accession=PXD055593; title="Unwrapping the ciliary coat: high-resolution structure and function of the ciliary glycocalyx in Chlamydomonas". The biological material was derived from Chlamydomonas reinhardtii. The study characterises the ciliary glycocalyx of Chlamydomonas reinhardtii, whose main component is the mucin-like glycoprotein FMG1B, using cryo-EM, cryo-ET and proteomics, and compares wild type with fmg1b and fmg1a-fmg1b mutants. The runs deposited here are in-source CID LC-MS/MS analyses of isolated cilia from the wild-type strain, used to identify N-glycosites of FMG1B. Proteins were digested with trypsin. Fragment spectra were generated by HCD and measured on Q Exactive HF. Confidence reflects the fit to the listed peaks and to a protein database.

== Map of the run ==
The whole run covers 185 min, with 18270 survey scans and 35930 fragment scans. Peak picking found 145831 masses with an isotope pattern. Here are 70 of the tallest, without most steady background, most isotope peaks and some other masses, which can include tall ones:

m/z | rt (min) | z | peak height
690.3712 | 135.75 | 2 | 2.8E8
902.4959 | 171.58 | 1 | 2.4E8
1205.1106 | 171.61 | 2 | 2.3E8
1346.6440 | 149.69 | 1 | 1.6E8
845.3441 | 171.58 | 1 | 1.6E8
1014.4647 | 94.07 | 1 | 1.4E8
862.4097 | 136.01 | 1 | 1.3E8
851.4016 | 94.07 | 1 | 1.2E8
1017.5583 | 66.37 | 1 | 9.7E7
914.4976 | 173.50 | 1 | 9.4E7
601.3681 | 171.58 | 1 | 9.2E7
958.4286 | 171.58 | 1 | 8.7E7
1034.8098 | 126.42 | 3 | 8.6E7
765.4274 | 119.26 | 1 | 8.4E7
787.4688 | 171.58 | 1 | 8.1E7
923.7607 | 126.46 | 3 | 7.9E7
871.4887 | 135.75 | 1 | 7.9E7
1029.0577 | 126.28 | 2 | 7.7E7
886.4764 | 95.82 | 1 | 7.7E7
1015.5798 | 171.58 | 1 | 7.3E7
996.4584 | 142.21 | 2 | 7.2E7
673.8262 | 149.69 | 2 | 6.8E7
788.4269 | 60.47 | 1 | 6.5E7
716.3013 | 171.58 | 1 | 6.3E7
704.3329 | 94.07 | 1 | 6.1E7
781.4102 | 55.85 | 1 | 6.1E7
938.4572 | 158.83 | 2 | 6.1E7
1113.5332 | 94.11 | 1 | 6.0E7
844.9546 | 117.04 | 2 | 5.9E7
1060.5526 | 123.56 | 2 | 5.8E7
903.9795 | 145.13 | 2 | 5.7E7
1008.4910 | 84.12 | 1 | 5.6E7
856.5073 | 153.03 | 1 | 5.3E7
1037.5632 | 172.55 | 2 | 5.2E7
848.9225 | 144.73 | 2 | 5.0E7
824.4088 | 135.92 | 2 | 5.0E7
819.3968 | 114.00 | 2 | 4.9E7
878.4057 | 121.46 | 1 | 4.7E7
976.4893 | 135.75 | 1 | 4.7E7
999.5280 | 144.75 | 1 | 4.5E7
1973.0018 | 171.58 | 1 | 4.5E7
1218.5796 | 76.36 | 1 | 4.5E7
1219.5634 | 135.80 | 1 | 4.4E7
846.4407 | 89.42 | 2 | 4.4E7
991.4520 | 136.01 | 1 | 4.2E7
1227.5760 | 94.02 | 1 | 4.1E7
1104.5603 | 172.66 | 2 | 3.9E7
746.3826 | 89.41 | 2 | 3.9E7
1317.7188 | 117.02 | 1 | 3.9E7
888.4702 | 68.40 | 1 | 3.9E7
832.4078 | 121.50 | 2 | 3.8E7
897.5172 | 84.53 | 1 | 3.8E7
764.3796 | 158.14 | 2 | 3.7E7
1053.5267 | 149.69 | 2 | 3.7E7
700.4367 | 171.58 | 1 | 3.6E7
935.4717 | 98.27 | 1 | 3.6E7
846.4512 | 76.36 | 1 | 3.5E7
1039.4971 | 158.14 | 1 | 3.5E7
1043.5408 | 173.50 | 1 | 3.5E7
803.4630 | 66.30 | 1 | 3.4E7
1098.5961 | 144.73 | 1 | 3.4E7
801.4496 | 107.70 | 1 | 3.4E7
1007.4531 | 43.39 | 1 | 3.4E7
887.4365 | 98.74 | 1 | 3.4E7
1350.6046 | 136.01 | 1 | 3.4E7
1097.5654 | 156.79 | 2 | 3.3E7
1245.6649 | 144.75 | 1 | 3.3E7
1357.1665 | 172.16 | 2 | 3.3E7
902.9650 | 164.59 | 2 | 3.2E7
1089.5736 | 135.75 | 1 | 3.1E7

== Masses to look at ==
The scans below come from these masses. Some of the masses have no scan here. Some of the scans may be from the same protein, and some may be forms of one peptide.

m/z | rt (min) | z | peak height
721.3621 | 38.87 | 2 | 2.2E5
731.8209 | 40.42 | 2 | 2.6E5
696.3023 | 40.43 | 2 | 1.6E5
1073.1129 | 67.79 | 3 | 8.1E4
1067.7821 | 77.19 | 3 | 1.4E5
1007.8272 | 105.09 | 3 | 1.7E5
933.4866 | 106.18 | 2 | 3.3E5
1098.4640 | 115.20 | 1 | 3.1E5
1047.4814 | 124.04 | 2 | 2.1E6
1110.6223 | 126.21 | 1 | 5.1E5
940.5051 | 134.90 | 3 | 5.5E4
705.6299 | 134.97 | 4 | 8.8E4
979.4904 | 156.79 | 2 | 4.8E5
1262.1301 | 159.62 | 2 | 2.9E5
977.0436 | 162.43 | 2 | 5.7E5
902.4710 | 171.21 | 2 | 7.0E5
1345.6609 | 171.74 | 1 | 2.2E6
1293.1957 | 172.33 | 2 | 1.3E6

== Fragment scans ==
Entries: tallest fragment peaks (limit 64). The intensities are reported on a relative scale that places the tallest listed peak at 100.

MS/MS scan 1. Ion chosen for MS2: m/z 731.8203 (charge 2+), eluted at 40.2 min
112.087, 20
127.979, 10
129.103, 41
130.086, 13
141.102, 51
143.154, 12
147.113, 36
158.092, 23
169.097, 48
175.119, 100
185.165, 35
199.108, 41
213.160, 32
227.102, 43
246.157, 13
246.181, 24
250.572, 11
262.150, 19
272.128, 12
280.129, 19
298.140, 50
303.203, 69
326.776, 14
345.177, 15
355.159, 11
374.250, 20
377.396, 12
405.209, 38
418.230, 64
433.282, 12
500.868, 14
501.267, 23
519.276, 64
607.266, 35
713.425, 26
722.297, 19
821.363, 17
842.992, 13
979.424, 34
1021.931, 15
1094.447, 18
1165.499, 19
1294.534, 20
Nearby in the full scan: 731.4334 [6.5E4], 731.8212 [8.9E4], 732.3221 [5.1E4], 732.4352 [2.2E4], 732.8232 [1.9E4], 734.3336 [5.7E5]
Possible peptides:
1. APEADGTVDSDTER, firm, 99%
Protein: Flagellar associated protein (CHLRE_12g536600v5, A0A2K3D574)
Explained peaks:
112.087  immonium R-NH3
141.102  a2
158.092  y1-NH3
169.097  b2
175.119  y1
199.108  internal-PE-CO
227.102  internal-PE
280.129  b3-H2O
298.140  b3
405.209  y3
607.266  y5
722.297  y6
821.363  y7
979.424  y9
1094.447  y10
1165.499  y11
1294.534  y12

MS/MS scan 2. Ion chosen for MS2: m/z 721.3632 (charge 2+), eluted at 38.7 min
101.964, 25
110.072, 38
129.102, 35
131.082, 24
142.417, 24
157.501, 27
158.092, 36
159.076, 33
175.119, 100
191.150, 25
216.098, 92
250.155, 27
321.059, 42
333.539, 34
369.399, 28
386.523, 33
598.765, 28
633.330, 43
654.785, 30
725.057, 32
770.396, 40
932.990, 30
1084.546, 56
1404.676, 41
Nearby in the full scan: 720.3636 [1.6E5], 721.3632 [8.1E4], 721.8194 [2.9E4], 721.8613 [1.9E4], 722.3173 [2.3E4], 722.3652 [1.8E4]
Possible peptides:
1. SAGAAGGSLHASASAAR, good, 90%
Protein: Flagellar associated protein (CHLRE_12g536600v5, A0A2K3D574)
Explained peaks:
110.072  immonium H
131.082  a2
158.092  y1-NH3
159.076  b2
175.119  y1
216.098  b3
633.330  y7
770.396  y8
1084.546  y12

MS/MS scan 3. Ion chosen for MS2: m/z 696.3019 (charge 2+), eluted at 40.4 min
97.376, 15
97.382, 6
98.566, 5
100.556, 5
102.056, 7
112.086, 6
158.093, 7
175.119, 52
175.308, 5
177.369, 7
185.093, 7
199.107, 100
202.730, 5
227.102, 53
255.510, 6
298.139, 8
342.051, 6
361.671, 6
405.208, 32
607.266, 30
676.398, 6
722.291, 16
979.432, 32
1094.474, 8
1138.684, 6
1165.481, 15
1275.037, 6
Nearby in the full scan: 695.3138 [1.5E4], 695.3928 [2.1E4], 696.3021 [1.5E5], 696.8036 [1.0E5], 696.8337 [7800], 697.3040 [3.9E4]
Compared with scan 1, the neutral mass is about 71.04 Da lighter. The two peak together, so the shorter may have broken off the longer in the ion source. The peaks in common include scan 1's y1, y3, y5, y6, y9 and y11. Moved by the same mass: that scan's b3 to 227.102 (b2 here).
Possible peptides:
1. PEADGTVDSDTER, firm, 99%
Protein: Flagellar associated protein (CHLRE_12g536600v5, A0A2K3D574)
Explained peaks:
102.056  immonium E
112.086  immonium R-NH3
158.093  y1-NH3
175.119  y1
199.107  a2
227.102  b2
298.139  b3
405.208  y3
607.266  y5
722.291  y6
979.432  y9
1165.481  y11

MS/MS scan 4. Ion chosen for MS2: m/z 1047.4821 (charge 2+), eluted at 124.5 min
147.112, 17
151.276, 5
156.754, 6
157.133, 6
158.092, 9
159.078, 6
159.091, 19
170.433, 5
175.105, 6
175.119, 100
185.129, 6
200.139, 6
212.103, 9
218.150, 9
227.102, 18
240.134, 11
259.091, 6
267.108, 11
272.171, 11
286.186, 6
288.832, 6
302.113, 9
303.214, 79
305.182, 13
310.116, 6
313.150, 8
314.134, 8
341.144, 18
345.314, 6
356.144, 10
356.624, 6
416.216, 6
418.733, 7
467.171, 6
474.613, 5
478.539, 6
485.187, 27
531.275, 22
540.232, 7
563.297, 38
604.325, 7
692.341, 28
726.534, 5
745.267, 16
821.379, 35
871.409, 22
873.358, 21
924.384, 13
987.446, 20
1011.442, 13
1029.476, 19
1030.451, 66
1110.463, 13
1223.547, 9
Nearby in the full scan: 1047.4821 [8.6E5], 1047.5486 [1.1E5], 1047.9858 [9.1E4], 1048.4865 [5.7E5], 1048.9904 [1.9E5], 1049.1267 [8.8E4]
Possible peptides:
1. ALWDEHGDWLPNEPESAK, good, 90%
Protein: Flagellar associated protein (CHLRE_12g536600v5, A0A2K3D574)
Explained peaks:
147.112  y1
157.133  a2
159.091  immonium W
185.129  b2
200.139  y2-H2O
218.150  y2
305.182  y3
416.216  y4-H2O
531.275  y5
871.409  y8
924.384  b8
1110.463  b9
1223.547  b10

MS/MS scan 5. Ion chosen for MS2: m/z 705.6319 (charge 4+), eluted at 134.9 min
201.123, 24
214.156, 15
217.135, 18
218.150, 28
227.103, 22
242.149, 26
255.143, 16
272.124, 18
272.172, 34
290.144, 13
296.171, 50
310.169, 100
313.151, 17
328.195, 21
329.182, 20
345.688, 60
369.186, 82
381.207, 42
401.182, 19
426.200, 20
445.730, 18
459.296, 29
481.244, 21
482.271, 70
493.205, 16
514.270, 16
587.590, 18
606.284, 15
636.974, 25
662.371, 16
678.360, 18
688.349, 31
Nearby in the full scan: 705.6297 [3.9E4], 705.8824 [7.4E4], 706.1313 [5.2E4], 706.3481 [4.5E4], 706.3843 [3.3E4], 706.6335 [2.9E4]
Possible peptides:
1. RPDIHAAEAFGDLREDNLQLVIQAK, good, 90%
Protein: Flagellar associated protein (CHLRE_12g536600v5, A0A2K3D574)
Explained peaks:
201.123  y2-NH3
214.156  internal-LQ-CO
218.150  y2
242.149  internal-LQ
272.124  internal-AAE
310.169  b5 2+
329.182  y3-NH3
345.688  b6 2+
369.186  b3
381.207  b7 2+
445.730  b8 2+
459.296  y4
481.244  b9 2+
482.271  b4
688.349  b13-H2O 2+

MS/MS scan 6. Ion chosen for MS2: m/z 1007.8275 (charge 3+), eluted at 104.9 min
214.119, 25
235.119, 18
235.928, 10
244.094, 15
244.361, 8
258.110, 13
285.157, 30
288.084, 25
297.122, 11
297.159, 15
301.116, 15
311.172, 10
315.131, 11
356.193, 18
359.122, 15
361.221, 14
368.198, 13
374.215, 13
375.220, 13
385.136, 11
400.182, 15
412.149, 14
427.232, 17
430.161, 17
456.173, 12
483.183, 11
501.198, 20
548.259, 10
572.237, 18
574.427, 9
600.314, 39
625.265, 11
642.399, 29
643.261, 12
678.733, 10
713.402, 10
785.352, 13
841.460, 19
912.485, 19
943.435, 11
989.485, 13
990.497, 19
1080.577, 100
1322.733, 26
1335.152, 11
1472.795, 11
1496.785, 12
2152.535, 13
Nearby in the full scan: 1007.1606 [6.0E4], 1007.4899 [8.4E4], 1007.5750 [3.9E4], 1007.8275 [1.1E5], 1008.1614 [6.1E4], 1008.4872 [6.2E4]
Possible peptides:
1. DGDAAAAAAAAAAAGGDEGGGVGGKPAAGALPEAQR picked at isotope +2, good, 90%
Protein: Flagellar associated protein (CHLRE_12g536600v5, A0A2K3D574)
Explained peaks:
214.119  internal-AAA
244.094  internal-GDA
258.110  internal-DAA
285.157  internal-AAAA
288.084  b3
297.159  internal-PAAG
301.116  internal-AGGD
315.131  internal-GDAA
359.122  b4
368.198  internal-PAAGA
374.215  y3
412.149  b5-H2O
430.161  b5
483.183  b6-H2O
501.198  b6
572.237  b7
600.314  y5
625.265  b8-H2O
643.261  b8
713.402  y6
785.352  b10
841.460  y8
912.485  y9
1080.577  y11
1322.733  y14

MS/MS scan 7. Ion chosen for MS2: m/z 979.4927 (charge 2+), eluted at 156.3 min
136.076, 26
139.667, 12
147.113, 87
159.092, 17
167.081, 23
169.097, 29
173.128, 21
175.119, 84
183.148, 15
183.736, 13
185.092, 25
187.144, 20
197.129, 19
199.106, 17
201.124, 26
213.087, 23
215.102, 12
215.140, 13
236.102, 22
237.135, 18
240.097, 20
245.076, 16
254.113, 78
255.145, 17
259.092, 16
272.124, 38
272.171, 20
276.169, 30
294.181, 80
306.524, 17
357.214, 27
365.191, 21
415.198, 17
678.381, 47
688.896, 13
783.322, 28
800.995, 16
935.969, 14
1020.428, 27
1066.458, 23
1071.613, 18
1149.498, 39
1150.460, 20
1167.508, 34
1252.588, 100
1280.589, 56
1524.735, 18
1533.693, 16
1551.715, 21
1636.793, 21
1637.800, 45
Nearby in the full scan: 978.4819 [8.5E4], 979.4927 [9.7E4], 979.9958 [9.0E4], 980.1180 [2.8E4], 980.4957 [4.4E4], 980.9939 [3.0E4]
Possible peptides:
1. [Gln->pyro-Glu]-QQEEREPWTLPSSIFK, firm, 99%
Protein: Flagellar associated protein (CHLRE_12g536600v5, A0A2K3D574)
Explained peaks:
147.113  y1
159.092  immonium W
240.097  b2
254.113  internal-PSS-H2O
272.124  internal-PSS
276.169  y2-H2O
294.181  y2
678.381  y6
783.322  b6
1066.458  b8
1149.498  b9-H2O
1167.508  b9
1252.588  a10
1280.589  b10
1533.693  b13-H2O
1551.715  b13

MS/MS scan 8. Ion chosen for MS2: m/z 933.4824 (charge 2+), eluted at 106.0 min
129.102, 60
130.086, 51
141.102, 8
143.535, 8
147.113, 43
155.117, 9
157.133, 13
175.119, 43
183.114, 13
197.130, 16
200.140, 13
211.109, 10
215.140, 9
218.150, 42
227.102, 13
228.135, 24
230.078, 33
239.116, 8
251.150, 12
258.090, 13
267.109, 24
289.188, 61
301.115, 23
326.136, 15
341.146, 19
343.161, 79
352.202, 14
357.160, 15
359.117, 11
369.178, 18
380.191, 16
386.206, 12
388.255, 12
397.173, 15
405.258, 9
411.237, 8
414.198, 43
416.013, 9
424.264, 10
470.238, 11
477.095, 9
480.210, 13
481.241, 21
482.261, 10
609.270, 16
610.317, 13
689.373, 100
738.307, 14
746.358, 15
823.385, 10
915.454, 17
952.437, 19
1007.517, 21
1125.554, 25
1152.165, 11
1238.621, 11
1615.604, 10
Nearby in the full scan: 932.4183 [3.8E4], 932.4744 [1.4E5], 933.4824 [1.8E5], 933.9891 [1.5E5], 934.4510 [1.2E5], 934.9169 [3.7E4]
Possible peptides:
1. LNDAITLHEINDEVAAK, firm, 99%
Protein: Flagellar associated protein (CHLRE_12g536600v5, A0A2K3D574)
Explained peaks:
129.102  y1-H2O
130.086  y1-NH3
147.113  y1
197.130  internal-IT-H2O
200.140  a2
211.109  b2-NH3
215.140  internal-IT
218.150  y2
228.135  b2
230.078  internal-ND
239.116  internal-HE-CO
251.150  internal-LH
267.109  internal-HE
289.188  y3
301.115  internal-NDA
326.136  b3-NH3
343.161  b3
359.117  internal-NDE
380.191  internal-LHE
386.206  a4
388.255  y4
397.173  b4-NH3
414.198  b4
481.241  internal-TLHE
610.317  b6-H2O
1007.517  b9
1125.554  y10

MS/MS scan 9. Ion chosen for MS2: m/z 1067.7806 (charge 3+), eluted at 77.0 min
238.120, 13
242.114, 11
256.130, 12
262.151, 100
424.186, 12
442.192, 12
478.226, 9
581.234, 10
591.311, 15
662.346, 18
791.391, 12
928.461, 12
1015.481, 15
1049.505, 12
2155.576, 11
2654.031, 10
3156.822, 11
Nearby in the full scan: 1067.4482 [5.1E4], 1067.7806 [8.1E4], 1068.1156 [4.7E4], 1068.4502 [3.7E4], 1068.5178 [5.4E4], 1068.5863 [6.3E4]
Possible peptides:
1. SGSPGTADTSGMDYNEGGGAGGAGMSHEAITDSR picked at isotope +1, tentative, 50%
2. SGSPGTADTSGMDYN[Deamidated]EGGGAGGAGMSHEAITDSR, speculative, 5%
3. none of these, tentative, 45%
A deamidated peptide is hard to tell from a heavier isotope of the unmodified one.
Protein: Flagellar associated protein (CHLRE_12g536600v5, A0A2K3D574), if the peptide is right
Explained peaks (best match):
238.120  internal-PGT-H2O
242.114  internal-GSP
256.130  internal-PGT
262.151  y2
442.192  internal-PGTAD
478.226  y4
591.311  y5
662.346  y6
791.391  y7
1015.481  y9

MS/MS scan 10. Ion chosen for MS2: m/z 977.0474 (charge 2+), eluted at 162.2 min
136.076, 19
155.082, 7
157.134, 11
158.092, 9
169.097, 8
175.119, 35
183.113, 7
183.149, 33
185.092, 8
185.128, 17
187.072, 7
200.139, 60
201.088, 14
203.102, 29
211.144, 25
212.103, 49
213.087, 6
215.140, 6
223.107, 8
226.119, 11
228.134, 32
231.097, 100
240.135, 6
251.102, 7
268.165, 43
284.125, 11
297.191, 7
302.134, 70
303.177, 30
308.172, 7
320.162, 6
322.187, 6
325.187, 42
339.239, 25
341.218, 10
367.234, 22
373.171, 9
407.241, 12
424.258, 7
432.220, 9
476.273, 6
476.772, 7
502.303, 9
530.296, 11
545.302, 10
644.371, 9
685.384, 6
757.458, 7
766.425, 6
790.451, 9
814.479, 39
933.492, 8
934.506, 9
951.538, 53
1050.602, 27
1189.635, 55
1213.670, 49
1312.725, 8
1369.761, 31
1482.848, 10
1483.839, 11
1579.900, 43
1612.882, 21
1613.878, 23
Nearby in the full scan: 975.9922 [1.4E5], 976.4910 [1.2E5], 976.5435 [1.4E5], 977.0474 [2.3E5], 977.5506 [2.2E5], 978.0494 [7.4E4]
Possible peptides:
1. NIIPNLVPGAVIQSNTFR, tentative, 40%
2. none of these, tentative, 60%
Protein: Flagellar associated protein (CHLRE_12g536600v5, A0A2K3D574), if the peptide is right
Explained peaks:
158.092  y1-NH3
175.119  y1
200.139  a2
228.134  b2
322.187  y2
341.218  b3
1189.635  y11
1612.882  y15
1613.878  y15 iso1

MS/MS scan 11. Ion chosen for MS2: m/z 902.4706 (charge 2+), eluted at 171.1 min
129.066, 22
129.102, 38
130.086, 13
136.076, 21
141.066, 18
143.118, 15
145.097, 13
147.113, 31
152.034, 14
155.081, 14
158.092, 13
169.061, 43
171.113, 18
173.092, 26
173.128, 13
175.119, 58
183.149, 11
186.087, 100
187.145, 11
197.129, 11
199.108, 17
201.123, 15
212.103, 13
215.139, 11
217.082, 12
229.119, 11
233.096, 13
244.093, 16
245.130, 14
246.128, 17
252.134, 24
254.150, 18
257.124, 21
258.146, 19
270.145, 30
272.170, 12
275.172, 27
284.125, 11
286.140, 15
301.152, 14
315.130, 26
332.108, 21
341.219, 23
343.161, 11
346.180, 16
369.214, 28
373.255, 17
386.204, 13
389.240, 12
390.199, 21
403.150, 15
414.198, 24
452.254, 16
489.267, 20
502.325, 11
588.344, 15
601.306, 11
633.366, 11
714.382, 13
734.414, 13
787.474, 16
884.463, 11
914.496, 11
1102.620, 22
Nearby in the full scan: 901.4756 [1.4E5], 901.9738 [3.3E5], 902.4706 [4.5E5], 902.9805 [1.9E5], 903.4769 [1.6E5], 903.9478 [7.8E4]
Possible peptides:
1. GQATDDLPTAVTMLLEK picked at isotope +1, firm, 99%
Protein: Flagellar associated protein (CHLRE_12g536600v5, A0A2K3D574)
Explained peaks:
129.102  y1-H2O
130.086  y1-NH3
147.113  y1
158.092  a2
169.061  b2-NH3
186.087  b2
252.134  internal-PTA-H2O
257.124  b3
258.146  y2-H2O
270.145  internal-PTA
301.152  internal-QAT
332.108  internal-TDD
346.180  internal-TML
369.214  internal-PTAV
389.240  y3
502.325  y4
601.306  internal-PTAVTM
633.366  y5
714.382  y13-H2O 2+
734.414  y6
1102.620  y10

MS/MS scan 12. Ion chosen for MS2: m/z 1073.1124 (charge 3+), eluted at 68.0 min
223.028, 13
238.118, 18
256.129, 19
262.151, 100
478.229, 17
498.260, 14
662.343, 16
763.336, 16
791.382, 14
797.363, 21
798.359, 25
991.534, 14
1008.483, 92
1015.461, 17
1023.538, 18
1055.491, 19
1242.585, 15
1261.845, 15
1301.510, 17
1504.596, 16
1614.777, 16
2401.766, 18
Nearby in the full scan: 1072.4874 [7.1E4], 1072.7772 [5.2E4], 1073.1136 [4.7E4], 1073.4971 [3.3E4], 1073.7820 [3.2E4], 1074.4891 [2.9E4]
Possible peptides:
1. SGSPGTADTSGM[Oxidation]DYNEGGGAGGAGMSHEAITDSR picked at isotope +1, speculative, 30%
2. SGSPGTADTSGMDYNEGGGAGGAGM[Oxidation]SHEAITDSR picked at isotope +1, speculative, 25%
3. none of these, tentative, 45%
The peaks do not settle the modification site.
Protein: Flagellar associated protein (CHLRE_12g536600v5, A0A2K3D574), if the peptide is right
Explained peaks (best match):
238.118  internal-PGT-H2O
256.129  internal-PGT
262.151  y2
478.229  y4
662.343  y6
791.382  y7
1015.461  y9

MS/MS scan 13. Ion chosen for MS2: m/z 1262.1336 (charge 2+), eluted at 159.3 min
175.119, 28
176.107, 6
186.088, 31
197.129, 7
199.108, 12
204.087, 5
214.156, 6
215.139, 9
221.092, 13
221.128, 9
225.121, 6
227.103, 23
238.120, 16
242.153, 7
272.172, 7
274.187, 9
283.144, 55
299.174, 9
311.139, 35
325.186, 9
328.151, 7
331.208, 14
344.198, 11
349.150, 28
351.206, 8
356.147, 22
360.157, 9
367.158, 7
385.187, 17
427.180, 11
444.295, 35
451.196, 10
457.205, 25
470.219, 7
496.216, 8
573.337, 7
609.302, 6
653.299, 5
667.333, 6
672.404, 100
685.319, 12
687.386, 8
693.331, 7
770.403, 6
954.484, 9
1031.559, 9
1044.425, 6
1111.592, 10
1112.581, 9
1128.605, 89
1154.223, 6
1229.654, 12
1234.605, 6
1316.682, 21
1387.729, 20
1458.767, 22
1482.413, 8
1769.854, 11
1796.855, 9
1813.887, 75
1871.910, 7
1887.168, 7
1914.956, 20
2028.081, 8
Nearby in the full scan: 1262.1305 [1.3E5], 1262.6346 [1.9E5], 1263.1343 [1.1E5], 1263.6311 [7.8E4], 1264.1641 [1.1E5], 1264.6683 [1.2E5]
Possible peptides:
1. FYGQLTPEEAASTPPFDVELGVR, firm, 99%
Protein: Flagellar associated protein (CHLRE_12g536600v5, A0A2K3D574)
Explained peaks:
175.119  y1
186.088  internal-GQ
197.129  internal-LT-H2O
199.108  internal-TP
214.156  internal-QL-CO
215.139  internal-LT
221.092  internal-YG
227.103  internal-PE
242.153  internal-QL
274.187  y2
283.144  a2
299.174  internal-GQL
311.139  b2
328.151  internal-TPE
331.208  y3
349.150  internal-YGQ
356.147  internal-PEE
360.157  internal-PFD
427.180  internal-PEEA
444.295  y4
457.205  internal-PPFD
496.216  b4
573.337  y5
609.302  b5
672.404  y6
685.319  internal-PPFDVE
693.331  b6-NH3
770.403  y7-NH3
1031.559  y9
1111.592  y10-NH3
1128.605  y10
1229.654  y11
1316.682  y12
1387.729  y13
1458.767  y14
1796.855  y17-NH3
1813.887  y17
1914.956  y18

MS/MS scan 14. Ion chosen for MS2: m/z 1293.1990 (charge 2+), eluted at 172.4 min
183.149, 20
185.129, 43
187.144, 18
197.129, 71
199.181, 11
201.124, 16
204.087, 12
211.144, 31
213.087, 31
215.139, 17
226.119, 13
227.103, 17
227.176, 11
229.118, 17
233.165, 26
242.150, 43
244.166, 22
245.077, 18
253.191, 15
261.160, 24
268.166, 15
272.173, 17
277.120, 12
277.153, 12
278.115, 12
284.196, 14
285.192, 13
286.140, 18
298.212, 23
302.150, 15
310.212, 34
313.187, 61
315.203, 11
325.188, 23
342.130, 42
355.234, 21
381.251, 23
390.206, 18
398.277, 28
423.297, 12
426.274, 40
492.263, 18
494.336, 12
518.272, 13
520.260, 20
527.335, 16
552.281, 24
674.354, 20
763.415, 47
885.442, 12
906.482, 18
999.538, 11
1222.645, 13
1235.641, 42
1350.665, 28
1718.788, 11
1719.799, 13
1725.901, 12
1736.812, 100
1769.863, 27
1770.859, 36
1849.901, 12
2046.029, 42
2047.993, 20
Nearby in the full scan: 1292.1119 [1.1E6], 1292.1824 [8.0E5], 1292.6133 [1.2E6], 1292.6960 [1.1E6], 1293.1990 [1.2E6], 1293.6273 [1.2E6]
Possible peptides:
1. IALLGAPVIPSSDDSLEQFLQSAGR picked at isotope +1, good, 90%
Protein: Flagellar associated protein (CHLRE_12g536600v5, A0A2K3D574)
Explained peaks:
185.129  b2
226.119  internal-GAP
242.150  internal-LGA
268.166  internal-APV
284.196  internal-LLG
298.212  b3
310.212  internal-PVI
325.188  internal-GAPV
355.234  internal-ALLG
381.251  internal-APVI
390.206  y4
518.272  y5
906.482  y8
1235.641  y11
1350.665  y12
1718.788  y16-H2O
1719.799  y16-NH3
1736.812  y16
1849.901  y17
2046.029  y19

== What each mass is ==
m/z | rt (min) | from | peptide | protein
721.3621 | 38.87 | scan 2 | SAGAAGGSLHASASAAR | Flagellar associated protein (A0A2K3D574)
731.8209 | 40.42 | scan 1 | APEADGTVDSDTER | Flagellar associated protein (A0A2K3D574)
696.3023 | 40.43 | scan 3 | PEADGTVDSDTER | Flagellar associated protein (A0A2K3D574)
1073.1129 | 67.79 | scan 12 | SGSPGTADTSGM[Oxidation]DYNEGGGAGGAGMSHEAITDSR picked at isotope +1 (only a guess) | Flagellar associated protein (A0A2K3D574), if the peptide is right
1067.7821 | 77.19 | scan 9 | SGSPGTADTSGMDYNEGGGAGGAGMSHEAITDSR picked at isotope +1 (uncertain) | Flagellar associated protein (A0A2K3D574), if the peptide is right
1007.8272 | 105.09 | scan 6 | DGDAAAAAAAAAAAGGDEGGGVGGKPAAGALPEAQR picked at isotope +2 | Flagellar associated protein (A0A2K3D574)
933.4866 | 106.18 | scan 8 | LNDAITLHEINDEVAAK | Flagellar associated protein (A0A2K3D574)
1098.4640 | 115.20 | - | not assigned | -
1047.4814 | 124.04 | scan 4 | ALWDEHGDWLPNEPESAK | Flagellar associated protein (A0A2K3D574)
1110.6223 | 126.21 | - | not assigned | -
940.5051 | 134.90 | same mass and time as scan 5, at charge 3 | RPDIHAAEAFGDLREDNLQLVIQAK | Flagellar associated protein (A0A2K3D574)
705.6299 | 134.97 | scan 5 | RPDIHAAEAFGDLREDNLQLVIQAK | Flagellar associated protein (A0A2K3D574)
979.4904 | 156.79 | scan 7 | [Gln->pyro-Glu]-QQEEREPWTLPSSIFK | Flagellar associated protein (A0A2K3D574)
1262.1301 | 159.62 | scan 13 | FYGQLTPEEAASTPPFDVELGVR | Flagellar associated protein (A0A2K3D574)
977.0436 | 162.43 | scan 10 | NIIPNLVPGAVIQSNTFR (only a guess) | Flagellar associated protein (A0A2K3D574), if the peptide is right
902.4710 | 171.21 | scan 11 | GQATDDLPTAVTMLLEK picked at isotope +1 | Flagellar associated protein (A0A2K3D574)
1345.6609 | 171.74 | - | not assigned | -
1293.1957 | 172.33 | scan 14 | IALLGAPVIPSSDDSLEQFLQSAGR picked at isotope +1 | Flagellar associated protein (A0A2K3D574)

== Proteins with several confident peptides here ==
- Scans 1, 2, 3, 4, 5, 6, 7, 8, 11, 13 and 14: 11 peptides of Flagellar associated protein (CHLRE_12g536600v5, A0A2K3D574). These scans cover residues 38-62, 273-308, 457-479, 717-733, 1032-1045, 1452-1468, 1635-1652, 2047-2071, 2089-2104 and 2265-2281 of its 2520 residues. Scans 9, 10 and 12 may belong here too.